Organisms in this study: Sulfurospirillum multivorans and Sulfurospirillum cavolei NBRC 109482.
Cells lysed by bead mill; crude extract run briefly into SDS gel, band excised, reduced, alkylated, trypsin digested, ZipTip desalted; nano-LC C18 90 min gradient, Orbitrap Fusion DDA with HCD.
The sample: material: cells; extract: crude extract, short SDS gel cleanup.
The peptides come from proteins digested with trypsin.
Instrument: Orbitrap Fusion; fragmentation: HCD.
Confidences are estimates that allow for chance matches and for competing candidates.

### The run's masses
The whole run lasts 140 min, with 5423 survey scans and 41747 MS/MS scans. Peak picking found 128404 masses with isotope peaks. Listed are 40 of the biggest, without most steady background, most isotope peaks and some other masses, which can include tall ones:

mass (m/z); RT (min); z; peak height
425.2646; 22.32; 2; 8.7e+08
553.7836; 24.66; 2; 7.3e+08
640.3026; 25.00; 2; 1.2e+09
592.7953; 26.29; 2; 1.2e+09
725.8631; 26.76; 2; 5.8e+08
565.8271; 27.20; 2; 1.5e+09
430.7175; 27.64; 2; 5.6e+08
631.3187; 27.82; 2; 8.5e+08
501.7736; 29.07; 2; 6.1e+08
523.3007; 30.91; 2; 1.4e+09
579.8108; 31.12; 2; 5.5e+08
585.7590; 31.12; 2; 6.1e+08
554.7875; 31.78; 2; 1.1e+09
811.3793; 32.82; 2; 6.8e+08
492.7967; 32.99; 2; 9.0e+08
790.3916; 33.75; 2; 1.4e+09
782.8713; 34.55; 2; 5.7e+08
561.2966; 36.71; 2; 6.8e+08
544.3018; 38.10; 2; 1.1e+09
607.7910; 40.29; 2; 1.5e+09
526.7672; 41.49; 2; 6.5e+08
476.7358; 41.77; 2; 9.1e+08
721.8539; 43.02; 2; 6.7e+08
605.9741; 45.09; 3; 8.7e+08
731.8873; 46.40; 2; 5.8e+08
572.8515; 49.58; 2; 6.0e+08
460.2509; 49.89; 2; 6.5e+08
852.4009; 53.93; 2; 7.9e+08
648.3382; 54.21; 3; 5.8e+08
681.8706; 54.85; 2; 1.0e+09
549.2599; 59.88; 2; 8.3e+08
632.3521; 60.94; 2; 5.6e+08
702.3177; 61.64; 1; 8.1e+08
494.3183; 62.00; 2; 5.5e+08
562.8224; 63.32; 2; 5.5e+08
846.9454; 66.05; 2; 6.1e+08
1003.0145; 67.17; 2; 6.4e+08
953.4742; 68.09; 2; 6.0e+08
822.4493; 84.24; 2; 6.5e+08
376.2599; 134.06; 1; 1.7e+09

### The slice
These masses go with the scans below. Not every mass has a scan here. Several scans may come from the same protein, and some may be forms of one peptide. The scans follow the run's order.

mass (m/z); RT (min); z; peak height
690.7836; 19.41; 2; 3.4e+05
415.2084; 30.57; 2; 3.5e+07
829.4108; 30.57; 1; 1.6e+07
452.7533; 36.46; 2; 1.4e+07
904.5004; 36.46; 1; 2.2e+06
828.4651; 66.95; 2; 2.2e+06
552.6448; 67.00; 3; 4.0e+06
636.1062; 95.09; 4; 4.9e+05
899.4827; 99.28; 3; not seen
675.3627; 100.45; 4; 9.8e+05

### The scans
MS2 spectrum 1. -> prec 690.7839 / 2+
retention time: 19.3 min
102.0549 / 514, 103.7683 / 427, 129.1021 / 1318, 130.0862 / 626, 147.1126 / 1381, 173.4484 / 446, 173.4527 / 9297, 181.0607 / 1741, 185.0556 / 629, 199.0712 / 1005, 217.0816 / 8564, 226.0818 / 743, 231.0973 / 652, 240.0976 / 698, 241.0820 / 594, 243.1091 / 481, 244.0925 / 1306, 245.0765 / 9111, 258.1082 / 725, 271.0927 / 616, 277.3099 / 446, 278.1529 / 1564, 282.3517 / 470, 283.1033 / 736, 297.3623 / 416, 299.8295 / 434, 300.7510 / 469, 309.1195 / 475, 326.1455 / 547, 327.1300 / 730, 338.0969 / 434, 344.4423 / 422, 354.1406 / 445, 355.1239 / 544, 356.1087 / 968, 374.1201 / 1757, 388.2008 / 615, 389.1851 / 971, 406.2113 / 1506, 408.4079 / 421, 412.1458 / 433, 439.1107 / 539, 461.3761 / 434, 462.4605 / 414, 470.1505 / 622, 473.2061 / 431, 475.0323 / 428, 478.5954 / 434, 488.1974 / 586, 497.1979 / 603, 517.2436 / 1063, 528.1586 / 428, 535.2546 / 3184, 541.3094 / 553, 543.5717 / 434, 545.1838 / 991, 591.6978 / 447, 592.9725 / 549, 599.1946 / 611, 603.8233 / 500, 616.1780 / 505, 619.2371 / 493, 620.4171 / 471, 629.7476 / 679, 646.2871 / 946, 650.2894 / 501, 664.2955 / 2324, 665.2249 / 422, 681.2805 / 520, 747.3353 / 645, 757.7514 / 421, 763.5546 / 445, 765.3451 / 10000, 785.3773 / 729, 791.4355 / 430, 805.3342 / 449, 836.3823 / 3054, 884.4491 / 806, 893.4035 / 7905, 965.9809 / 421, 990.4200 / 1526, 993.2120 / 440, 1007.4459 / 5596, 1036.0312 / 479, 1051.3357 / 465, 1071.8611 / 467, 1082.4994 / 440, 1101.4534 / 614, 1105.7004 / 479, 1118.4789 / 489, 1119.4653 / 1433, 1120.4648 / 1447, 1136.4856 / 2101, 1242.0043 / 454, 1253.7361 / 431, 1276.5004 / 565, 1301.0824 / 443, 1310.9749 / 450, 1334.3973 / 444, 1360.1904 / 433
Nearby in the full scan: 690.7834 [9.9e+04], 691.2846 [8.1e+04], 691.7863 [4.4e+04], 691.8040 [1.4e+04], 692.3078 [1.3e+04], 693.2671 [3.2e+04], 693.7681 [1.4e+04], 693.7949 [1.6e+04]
Assigned peaks: 147.1126: y1 +K | 278.1529: y2 +M | 406.2113: y3 +Q | 535.2546: y4 +E | 664.2955: y5 +E | 765.3451: y6 +T | 836.3823: y7 +A | 893.4035: y8 +G | 1007.4459: y9 +N | 1136.4856: y10 +E | 245.0765: b2 +DE | 374.1201: b3 +E | 545.1838: b5 +NG | 129.1021: y1-H2O | 130.0862: y1-NH3 | 388.2008: y3-H2O | 389.1851: y3-NH3 | 517.2436: y4-H2O | 646.2871: y5-H2O | 747.3353: y6-H2O | 990.4200: y9-NH3 | 1118.4789: y10-H2O | 1119.4653: y10-NH3 | 356.1087: b3-H2O | 470.1505: b4-H2O | 528.1586: b5-NH3 | 599.1946: b6-NH3 | 217.0816: a2 | 226.0818: int EN-H2O | 231.0973: int TE | 240.0976: int EQ-H2O | 243.1091: int NGA | 244.0925: int EN | 258.1082: int EQ | 488.1974: int TEEQ | 102.0549: imm(E) | 1120.4648: y10-NH3+i
Candidates, best first:
1. DEENGATEEQMK - 99%
Source protein: Uncharacterized protein (SMUL_3217, A0AA86ARI3)

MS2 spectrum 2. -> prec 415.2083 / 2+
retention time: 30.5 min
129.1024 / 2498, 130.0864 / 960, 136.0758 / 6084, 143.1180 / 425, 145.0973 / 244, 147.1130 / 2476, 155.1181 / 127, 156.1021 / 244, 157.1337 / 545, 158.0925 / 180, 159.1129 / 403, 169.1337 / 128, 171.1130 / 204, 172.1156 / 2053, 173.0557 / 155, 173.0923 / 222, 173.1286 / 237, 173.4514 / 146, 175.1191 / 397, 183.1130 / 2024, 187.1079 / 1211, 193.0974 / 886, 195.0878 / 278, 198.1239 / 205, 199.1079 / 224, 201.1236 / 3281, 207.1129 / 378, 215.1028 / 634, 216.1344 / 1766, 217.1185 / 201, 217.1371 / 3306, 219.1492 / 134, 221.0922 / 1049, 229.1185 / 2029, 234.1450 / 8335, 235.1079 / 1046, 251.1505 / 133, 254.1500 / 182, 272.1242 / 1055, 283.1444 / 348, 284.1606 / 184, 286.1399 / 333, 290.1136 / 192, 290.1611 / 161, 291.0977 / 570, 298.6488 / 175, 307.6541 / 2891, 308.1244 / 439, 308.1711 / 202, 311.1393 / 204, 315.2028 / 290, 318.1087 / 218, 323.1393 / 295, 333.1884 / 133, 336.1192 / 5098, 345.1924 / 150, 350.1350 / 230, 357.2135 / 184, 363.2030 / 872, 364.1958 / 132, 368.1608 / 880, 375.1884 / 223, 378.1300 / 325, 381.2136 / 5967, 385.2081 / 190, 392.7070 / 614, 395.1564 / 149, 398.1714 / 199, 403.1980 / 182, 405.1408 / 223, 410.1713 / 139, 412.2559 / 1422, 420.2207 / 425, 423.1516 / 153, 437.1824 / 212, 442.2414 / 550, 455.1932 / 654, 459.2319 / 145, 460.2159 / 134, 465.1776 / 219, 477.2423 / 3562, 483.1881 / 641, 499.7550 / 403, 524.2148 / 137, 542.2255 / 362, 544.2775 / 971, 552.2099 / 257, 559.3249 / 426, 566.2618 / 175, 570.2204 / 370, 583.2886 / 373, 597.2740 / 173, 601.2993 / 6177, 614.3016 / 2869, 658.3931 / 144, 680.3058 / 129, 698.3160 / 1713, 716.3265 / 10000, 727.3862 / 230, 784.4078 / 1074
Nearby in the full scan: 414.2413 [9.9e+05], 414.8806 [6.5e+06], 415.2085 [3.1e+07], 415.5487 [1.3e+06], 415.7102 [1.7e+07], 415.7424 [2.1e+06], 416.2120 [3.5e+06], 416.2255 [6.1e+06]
Assigned peaks: 147.1130: y1 +K | 234.1450: y2 +S | 381.2136: y3 +F | 544.2775: y4 +Y | 601.2993: y5 +G | 716.3265: y6 +D | 229.1185: b2 +ID | 286.1399: b3 +G | 129.1024: y1-H2O | 130.0864: y1-NH3 | 216.1344: y2-H2O | 217.1185: y2-NH3 | 363.2030: y3-H2O | 583.2886: y5-H2O | 698.3160: y6-H2O | 201.1236: a2 | 173.0557: int DG | 193.0974: int GY-CO | 207.1129: int FS-CO | 221.0922: int GY | 235.1079: int FS | 283.1444: int YF-CO | 311.1393: int YF | 336.1192: int DGY | 368.1608: int GYF | 398.1714: int YFS | 455.1932: int GYFS | 483.1881: int DGYF | 136.0758: imm(Y)
Candidates, best first:
1. IDGYFSK - 99%
Source protein: Hydrogenase-4 component B, membrane subunit (hyfB, A0AA86E077)

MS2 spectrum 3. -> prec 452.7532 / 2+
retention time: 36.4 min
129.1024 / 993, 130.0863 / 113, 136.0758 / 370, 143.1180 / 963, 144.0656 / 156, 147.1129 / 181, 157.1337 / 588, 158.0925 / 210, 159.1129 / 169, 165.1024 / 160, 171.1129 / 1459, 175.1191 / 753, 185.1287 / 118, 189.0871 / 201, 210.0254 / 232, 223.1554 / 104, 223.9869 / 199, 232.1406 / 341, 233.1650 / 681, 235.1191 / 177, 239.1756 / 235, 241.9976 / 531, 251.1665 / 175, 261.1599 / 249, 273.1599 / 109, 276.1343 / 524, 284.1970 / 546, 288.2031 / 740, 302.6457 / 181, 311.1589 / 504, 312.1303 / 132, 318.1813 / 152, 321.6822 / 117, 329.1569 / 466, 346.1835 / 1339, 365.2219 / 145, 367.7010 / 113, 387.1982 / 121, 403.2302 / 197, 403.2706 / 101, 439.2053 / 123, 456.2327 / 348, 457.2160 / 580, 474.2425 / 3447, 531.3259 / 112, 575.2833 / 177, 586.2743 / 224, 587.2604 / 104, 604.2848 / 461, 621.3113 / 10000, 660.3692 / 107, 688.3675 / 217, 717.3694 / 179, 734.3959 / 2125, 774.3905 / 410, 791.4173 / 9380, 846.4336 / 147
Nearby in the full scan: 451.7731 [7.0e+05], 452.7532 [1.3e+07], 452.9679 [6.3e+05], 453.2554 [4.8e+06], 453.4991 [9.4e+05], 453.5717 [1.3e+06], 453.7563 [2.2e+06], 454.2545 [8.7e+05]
Assigned peaks: 175.1191: y1 +R | 232.1406: y2 +G | 346.1835: y3 +N | 474.2425: y4 +Q | 621.3113: y5 +F | 311.1589: y5^2 | 734.3959: y6 +I | 367.7010: y6^2 | 791.4173: y7 +G | 171.1129: b2 +IG | 284.1970: b3 +I | 158.0925: y1-NH3 | 329.1569: y3-NH3 | 456.2327: y4-H2O | 457.2160: y4-NH3 | 604.2848: y5-NH3 | 302.6457: y5-NH3^2 | 717.3694: y6-NH3 | 774.3905: y7-NH3 | 143.1180: a2 | 233.1650: int IF-CO | 261.1599: int IF | 276.1343: int FQ | 318.1813: int GIF
Candidates, best first:
1. IGIFQNGR - 99%
Source protein: Hydrogenase-4 component B, membrane subunit (hyfB, A0AA86E077)

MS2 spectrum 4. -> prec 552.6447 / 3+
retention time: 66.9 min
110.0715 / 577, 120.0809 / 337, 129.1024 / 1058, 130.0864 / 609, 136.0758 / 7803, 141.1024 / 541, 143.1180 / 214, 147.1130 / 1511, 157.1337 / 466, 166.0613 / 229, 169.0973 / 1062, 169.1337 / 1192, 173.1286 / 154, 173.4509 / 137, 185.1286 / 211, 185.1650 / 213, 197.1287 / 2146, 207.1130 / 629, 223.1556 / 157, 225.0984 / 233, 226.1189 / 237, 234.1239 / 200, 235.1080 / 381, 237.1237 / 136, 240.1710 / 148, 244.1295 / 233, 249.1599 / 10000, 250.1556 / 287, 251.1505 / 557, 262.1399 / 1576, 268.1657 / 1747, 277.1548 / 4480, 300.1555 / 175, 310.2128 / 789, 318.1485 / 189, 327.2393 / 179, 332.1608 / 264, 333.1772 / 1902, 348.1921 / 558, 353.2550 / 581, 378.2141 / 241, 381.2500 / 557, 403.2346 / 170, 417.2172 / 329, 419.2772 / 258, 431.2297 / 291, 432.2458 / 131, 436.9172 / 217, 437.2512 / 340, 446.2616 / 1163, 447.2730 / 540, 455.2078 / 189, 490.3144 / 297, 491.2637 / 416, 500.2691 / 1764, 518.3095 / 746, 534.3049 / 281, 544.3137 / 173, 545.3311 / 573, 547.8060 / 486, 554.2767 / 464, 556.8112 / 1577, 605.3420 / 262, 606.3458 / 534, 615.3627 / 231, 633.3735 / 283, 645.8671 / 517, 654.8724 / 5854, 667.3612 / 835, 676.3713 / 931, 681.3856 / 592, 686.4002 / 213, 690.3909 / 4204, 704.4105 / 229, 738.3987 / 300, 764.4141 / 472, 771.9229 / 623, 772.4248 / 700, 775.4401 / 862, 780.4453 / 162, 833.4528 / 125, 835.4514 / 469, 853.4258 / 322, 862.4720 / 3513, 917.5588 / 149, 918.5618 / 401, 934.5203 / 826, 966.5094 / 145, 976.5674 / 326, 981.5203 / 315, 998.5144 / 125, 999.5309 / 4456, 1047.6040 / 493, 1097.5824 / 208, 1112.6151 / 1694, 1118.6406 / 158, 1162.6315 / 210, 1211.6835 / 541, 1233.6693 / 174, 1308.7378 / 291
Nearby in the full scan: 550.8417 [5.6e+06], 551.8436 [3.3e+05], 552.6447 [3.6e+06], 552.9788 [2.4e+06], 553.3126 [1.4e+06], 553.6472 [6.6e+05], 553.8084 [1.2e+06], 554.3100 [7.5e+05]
Assigned peaks: 147.1130: y1 +K | 262.1399: y2 +D | 333.1772: y3 +A | 446.2616: y4 +I | 545.3311: y5 +V | 676.3713: y6 +M | 775.4401: y7 +V | 862.4720: y8 +S | 999.5309: y9 +H | 500.2691: y9^2 | 1112.6151: y10 +I | 556.8112: y10^2 | 1211.6835: y11 +V | 606.3458: y11^2 | 1308.7378: y12 +P | 654.8724: y12^2 | 436.9172: y12^3 | 690.3909: y13^2 +A | 771.9229: y14^2 +Y | 277.1548: b2 +LY | 348.1921: b3 +A | 544.3137: b5 +PV | 129.1024: y1-H2O | 130.0864: y1-NH3 | 244.1295: y2-H2O | 981.5203: y9-H2O | 491.2637: y9-H2O^2 | 547.8060: y10-H2O^2 | 645.8671: y12-H2O^2 | 681.3856: y13-H2O^2 | 432.2458: b8-H2O^2 | 249.1599: a2 | 141.1024: int AP-CO | 157.1337: int IA-CO | 169.0973: int AP | 169.1337: int PV-CO | 185.1286: int IA | 197.1287: int PV | 207.1130: int YA-CO | 223.1556: int IH-CO | 225.0984: int HS | 235.1080: int YA | 251.1505: int IH | 268.1657: int APV | 300.1555: int IAD | 310.2128: int PVI | 318.1485: int SVM | 332.1608: int YAP | 381.2500: int APVI | 417.2172: int SVMV | 431.2297: int YAPV | 437.2512: int VIHS | 447.2730: int PVIH | 455.2078: int HSVM | 534.3049: int PVIHS | 633.3735: int PVIHSV | 110.0715: imm(H) | 136.0758: imm(Y) | 772.4248: y14^2+i
Candidates, best first:
1. LYAPVIHSVMVIADK - 99%
Source protein: Hydrogenase-4 component B, membrane subunit (hyfB, A0AA86E077)

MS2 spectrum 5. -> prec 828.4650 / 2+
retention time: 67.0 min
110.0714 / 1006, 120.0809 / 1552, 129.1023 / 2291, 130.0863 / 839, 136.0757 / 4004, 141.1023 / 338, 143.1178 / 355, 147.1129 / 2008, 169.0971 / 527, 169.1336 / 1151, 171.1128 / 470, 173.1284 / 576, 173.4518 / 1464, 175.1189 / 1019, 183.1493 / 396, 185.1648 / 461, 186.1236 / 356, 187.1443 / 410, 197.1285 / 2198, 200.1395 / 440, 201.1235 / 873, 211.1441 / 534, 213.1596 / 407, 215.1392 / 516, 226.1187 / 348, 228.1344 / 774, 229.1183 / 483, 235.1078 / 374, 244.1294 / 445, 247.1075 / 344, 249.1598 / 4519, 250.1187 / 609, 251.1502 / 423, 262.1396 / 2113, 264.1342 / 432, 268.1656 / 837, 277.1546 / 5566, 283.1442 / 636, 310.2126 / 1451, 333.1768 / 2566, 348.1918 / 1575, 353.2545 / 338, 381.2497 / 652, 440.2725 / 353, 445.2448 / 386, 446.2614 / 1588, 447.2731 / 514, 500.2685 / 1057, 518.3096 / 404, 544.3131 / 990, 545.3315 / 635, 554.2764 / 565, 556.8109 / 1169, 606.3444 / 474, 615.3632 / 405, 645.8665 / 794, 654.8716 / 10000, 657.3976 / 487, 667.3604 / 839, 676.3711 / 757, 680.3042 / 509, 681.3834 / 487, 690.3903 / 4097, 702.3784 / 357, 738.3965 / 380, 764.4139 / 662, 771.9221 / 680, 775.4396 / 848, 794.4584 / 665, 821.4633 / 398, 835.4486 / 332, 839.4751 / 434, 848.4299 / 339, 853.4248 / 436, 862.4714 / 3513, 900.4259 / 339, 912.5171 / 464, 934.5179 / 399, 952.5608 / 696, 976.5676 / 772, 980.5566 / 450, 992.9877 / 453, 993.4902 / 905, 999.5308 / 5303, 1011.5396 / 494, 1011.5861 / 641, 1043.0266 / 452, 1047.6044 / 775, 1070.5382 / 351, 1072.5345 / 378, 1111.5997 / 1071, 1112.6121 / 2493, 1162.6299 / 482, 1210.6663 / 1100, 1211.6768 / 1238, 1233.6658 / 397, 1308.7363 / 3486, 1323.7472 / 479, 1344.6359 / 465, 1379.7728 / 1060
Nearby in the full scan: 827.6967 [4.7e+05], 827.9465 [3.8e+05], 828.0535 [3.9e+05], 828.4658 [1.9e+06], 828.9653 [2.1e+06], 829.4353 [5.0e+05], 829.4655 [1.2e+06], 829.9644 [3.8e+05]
The same neutral mass as scan 4, in a different charge state and at about the same time. The peaks in common include scan 4's y10, y10^2, y11, y11^2, y12, y12^2, y13^2 and y14^2.
Assigned peaks: 147.1129: y1 +K | 262.1396: y2 +D | 333.1768: y3 +A | 446.2614: y4 +I | 545.3315: y5 +V | 676.3711: y6 +M | 775.4396: y7 +V | 862.4714: y8 +S | 999.5308: y9 +H | 500.2685: y9^2 | 1112.6121: y10 +I | 556.8109: y10^2 | 1211.6768: y11 +V | 606.3444: y11^2 | 1308.7363: y12 +P | 654.8716: y12^2 | 1379.7728: y13 +A | 690.3903: y13^2 | 771.9221: y14^2 +Y | 277.1546: b2 +LY | 348.1918: b3 +A | 445.2448: b4 +P | 544.3131: b5 +V | 657.3976: b6 +I | 794.4584: b7 +H | 980.5566: b9 +SV | 1111.5997: b10 +M | 1210.6663: b11 +V | 1323.7472: b12 +I | 129.1023: y1-H2O | 130.0863: y1-NH3 | 244.1294: y2-H2O | 645.8665: y12-H2O^2 | 681.3834: y13-H2O^2 | 249.1598: a2 | 952.5608: a9 | 141.1023: int AP-CO | 169.0971: int AP | 169.1336: int PV-CO | 185.1648: int VI-CO | 197.1285: int PV | 213.1596: int VI | 235.1078: int YA | 251.1502: int IH | 268.1656: int APV | 310.2126: int PVI | 381.2497: int APVI | 447.2731: int PVIH | 110.0714: imm(H) | 136.0757: imm(Y)
Candidates, best first:
1. LYAPVIHSVMVIADK - 99%
Source protein: Hydrogenase-4 component B, membrane subunit (hyfB, A0AA86E077)

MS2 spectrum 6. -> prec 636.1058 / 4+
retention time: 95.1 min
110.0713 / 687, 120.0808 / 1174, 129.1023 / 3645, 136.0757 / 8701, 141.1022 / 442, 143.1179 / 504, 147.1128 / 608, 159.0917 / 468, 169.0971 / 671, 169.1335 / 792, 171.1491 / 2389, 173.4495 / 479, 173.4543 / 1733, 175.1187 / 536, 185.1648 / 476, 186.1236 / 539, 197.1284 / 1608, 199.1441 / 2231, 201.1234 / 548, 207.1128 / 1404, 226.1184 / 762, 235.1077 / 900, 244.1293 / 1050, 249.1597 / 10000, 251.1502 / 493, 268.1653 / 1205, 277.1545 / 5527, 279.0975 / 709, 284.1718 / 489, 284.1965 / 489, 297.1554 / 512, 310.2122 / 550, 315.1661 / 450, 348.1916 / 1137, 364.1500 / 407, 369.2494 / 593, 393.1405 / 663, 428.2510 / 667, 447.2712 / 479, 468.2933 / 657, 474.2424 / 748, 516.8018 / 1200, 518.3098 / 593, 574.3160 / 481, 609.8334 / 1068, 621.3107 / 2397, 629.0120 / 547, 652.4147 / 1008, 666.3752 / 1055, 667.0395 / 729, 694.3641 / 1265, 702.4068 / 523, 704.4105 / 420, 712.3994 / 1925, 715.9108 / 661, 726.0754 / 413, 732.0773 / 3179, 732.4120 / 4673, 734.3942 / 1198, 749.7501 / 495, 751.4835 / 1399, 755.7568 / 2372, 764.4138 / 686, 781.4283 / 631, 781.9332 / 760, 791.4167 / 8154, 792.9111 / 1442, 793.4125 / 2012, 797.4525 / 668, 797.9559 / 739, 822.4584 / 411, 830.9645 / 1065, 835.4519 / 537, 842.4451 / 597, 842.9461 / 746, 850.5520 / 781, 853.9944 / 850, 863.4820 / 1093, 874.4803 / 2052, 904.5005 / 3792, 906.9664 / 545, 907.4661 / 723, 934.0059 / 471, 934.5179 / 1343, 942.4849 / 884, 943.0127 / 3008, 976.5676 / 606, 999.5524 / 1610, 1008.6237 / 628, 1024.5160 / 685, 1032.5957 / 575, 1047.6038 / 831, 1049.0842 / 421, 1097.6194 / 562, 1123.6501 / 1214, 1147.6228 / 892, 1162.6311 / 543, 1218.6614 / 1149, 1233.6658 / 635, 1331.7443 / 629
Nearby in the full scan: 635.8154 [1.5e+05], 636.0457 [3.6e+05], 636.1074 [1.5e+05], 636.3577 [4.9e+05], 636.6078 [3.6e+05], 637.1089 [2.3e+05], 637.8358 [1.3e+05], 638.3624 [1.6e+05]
Against scan 5, this peptide measures about 885.48 Da heavier. Shared peaks include scan 5's b2 and b3. Moved by the same mass, divided by the ion's charge: scan 5's y1 to 1032.5957 (y9 here), y2 to 1147.6228 (y10 here), y3 to 1218.6614 (y11 here), y4 to 1331.7443 (y12 here), y9^2 to 943.0127 (y17^2 here).
Assigned peaks: 175.1187: y1 +R | 474.2424: y4 +QNG | 621.3107: y5 +F | 734.3942: y6 +I | 791.4167: y7 +G | 904.5005: y8 +I | 1032.5957: y9 +K | 516.8018: y9^2 | 1147.6228: y10 +D | 574.3160: y10^2 | 1218.6614: y11 +A | 609.8334: y11^2 | 1331.7443: y12 +I | 666.3752: y12^2 | 715.9108: y13^2 +V | 781.4283: y14^2 +M | 830.9645: y15^2 +V | 874.4803: y16^2 +S | 943.0127: y17^2 +H | 629.0120: y17^3 | 999.5524: y18^2 +I | 1049.0842: y19^2 +V | 1097.6194: y20^2 +P | 732.0773: y20^3 | 755.7568: y21^3 +A | 277.1545: b2 +LY | 348.1916: b3 +A | 822.4584: y15-NH3^2 | 934.0059: y17-H2O^2 | 863.4820: b8-H2O | 249.1597: a2 | 141.1022: int AP-CO | 169.0971: int AP | 169.1335: int PV-CO | 197.1284: int PV | 207.1128: int YA-CO | 235.1077: int YA | 244.1293: int DK | 251.1502: int IH | 268.1653: int APV | 284.1965: int VIA | 310.2122: int PVI | 315.1661: int ADK | 428.2510: int IADK | 447.2712: int PVIH | 110.0713: imm(H) | 120.0808: imm(F) | 136.0757: imm(Y) | 732.4120: y20^3+i | 781.9332: y14^2+i
Candidates, best first:
1. LYAPVIHSVMVIADKIGIFQNGR - 99%
Source protein: Hydrogenase-4 component B, membrane subunit (hyfB, A0AA86E077)

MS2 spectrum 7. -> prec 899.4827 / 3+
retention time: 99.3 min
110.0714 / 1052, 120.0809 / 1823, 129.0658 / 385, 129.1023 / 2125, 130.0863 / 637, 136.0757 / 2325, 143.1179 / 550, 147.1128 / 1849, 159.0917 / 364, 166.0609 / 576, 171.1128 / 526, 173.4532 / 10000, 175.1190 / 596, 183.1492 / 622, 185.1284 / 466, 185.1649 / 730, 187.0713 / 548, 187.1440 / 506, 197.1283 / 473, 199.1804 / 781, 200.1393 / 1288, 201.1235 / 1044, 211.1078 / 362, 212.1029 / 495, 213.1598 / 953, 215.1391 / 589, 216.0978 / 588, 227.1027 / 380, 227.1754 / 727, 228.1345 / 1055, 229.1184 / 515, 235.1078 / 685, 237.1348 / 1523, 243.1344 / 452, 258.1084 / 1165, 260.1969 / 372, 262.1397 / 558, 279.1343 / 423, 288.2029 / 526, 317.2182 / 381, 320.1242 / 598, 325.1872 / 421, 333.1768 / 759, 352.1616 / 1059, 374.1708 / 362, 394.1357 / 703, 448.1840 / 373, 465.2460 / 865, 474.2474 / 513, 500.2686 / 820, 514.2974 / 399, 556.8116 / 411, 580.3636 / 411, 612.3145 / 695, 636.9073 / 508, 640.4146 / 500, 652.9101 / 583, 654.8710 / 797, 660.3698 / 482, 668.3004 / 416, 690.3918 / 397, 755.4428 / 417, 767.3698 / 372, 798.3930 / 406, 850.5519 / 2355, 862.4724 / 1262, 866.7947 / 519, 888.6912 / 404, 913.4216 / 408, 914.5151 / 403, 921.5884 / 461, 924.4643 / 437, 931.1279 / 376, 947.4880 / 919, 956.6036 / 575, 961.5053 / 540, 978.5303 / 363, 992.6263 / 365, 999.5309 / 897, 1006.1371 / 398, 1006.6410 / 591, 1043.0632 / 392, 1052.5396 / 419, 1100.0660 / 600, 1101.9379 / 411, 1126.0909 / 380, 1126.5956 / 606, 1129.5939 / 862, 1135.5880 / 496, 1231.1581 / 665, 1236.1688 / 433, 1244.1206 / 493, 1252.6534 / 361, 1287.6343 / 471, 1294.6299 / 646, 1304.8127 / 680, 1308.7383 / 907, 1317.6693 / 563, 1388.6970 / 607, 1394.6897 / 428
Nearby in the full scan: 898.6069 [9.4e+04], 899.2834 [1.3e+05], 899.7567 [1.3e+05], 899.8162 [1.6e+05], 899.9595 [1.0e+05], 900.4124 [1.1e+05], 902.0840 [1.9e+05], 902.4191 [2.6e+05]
Against scan 5, this peptide measures about 1040.51 Da heavier. The peaks in common include that scan's y3, y8, y9, y9^2, y10^2, y12, y12^2 and y13^2. Moved by the same mass: scan 5's b2 to 1317.6693 (b10 here), b3 to 1388.6970 (b11 here).
Assigned peaks: 147.1128: y1 +K | 262.1397: y2 +D | 333.1768: y3 +A | 862.4724: y8 | 999.5309: y9 +H | 500.2686: y9^2 | 556.8116: y10^2 +I | 1308.7383: y12 +PV | 654.8710: y12^2 | 690.3918: y13^2 +A | 1043.0632: y18^2 | 237.1348: b2 +VH | 352.1616: b3 +D | 465.2460: b4 +L | 612.3145: b5 +F | 798.3930: b6 +W | 913.4216: b7 +D | 1317.6693: b10 +KLY | 1388.6970: b11 +A | 961.5053: b16^2 | 1126.0909: b19^2 +VMV | 129.1023: y1-H2O | 130.0863: y1-NH3 | 110.0714: imm(H) | 120.0809: imm(F) | 136.0757: imm(Y) | 159.0917: imm(W) | 1126.5956: b19^2+i
Candidates, best first:
1. VHDLFWDKLYAPVIHSVMVIADK - 99%
Source protein: Hydrogenase-4 component B, membrane subunit (hyfB, A0AA86E077)

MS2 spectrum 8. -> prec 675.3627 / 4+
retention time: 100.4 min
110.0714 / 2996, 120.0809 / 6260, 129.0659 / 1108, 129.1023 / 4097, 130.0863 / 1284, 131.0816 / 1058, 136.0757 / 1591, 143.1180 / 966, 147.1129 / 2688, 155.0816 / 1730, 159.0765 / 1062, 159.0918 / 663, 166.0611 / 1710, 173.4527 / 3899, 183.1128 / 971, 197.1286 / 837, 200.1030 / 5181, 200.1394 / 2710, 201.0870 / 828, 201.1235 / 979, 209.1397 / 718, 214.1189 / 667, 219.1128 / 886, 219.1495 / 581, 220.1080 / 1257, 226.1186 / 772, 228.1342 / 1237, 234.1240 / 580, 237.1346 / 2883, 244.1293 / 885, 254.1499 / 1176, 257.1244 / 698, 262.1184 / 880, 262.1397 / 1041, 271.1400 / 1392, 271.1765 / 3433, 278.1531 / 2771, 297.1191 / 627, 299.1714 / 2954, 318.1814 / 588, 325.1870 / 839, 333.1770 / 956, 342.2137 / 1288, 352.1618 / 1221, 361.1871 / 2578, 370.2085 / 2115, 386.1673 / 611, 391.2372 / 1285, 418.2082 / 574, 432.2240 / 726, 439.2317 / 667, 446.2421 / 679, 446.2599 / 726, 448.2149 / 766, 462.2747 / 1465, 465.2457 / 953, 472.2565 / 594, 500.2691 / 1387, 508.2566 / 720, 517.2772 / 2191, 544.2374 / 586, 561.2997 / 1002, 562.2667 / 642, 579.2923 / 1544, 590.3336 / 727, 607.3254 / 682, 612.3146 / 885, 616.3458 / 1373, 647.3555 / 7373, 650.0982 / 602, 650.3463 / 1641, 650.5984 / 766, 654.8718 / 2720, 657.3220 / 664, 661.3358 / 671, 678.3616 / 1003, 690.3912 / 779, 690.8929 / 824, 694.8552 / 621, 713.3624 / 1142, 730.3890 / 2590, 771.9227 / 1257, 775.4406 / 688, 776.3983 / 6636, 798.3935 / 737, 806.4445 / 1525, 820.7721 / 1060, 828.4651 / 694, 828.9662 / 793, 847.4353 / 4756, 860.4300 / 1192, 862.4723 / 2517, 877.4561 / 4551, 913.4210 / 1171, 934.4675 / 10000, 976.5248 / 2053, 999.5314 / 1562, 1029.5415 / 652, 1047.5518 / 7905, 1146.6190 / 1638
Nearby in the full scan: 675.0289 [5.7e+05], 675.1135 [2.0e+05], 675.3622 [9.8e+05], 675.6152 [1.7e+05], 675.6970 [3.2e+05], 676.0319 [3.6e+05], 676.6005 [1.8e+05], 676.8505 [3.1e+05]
Assigned peaks: 147.1129: y1 +K | 262.1397: y2 +D | 333.1770: y3 +A | 446.2599: y4 +I | 775.4406: y7 +VMV | 862.4723: y8 +S | 999.5314: y9 +H | 500.2691: y9^2 | 654.8718: y12^2 +PVI | 690.3912: y13^2 +A | 771.9227: y14^2 +Y | 828.4651: y15^2 +L | 820.7721: y21^3 | 650.0982: y22^4 +H | 237.1346: b2 +VH | 352.1618: b3 +D | 465.2457: b4 +L | 612.3146: b5 +F | 798.3935: b6 +W | 913.4210: b7 +D | 694.8552: b11^2 | 129.1023: y1-H2O | 130.0863: y1-NH3 | 244.1293: y2-H2O | 209.1397: a2 | 562.2667: int DLFW | 110.0714: imm(H) | 120.0809: imm(F) | 136.0757: imm(Y) | 159.0918: imm(W) | 650.3463: y22^4+i | 650.5984: y22^4+2i | 690.8929: y13^2+i | 828.9662: y15^2+i
Candidates, best first:
1. VHDLFWDKLYAPVIHSVMVIADK picked at isotope +2 - 99%
Source protein: Hydrogenase-4 component B, membrane subunit (hyfB, A0AA86E077)

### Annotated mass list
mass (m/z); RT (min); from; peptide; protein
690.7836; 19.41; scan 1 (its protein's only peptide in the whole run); DEENGATEEQMK; Uncharacterized protein (A0AA86ARI3) (rests on one peptide)
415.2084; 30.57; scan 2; IDGYFSK; hyfB
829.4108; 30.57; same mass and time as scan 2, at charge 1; IDGYFSK; hyfB
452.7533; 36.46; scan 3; IGIFQNGR; hyfB
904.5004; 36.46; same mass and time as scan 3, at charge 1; IGIFQNGR; hyfB
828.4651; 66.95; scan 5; LYAPVIHSVMVIADK; hyfB
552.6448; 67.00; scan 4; LYAPVIHSVMVIADK; hyfB
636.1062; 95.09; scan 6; LYAPVIHSVMVIADKIGIFQNGR; hyfB
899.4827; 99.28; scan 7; VHDLFWDKLYAPVIHSVMVIADK; hyfB
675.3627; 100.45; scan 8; VHDLFWDKLYAPVIHSVMVIADK picked at isotope +2; hyfB

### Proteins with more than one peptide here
- Scans 2, 3, 4, 5, 6, 7 and 8: 5 peptides of Hydrogenase-4 component B, membrane subunit (hyfB, A0AA86E077). These scans cover residues 580-586 and 593-623 of its 646 residues.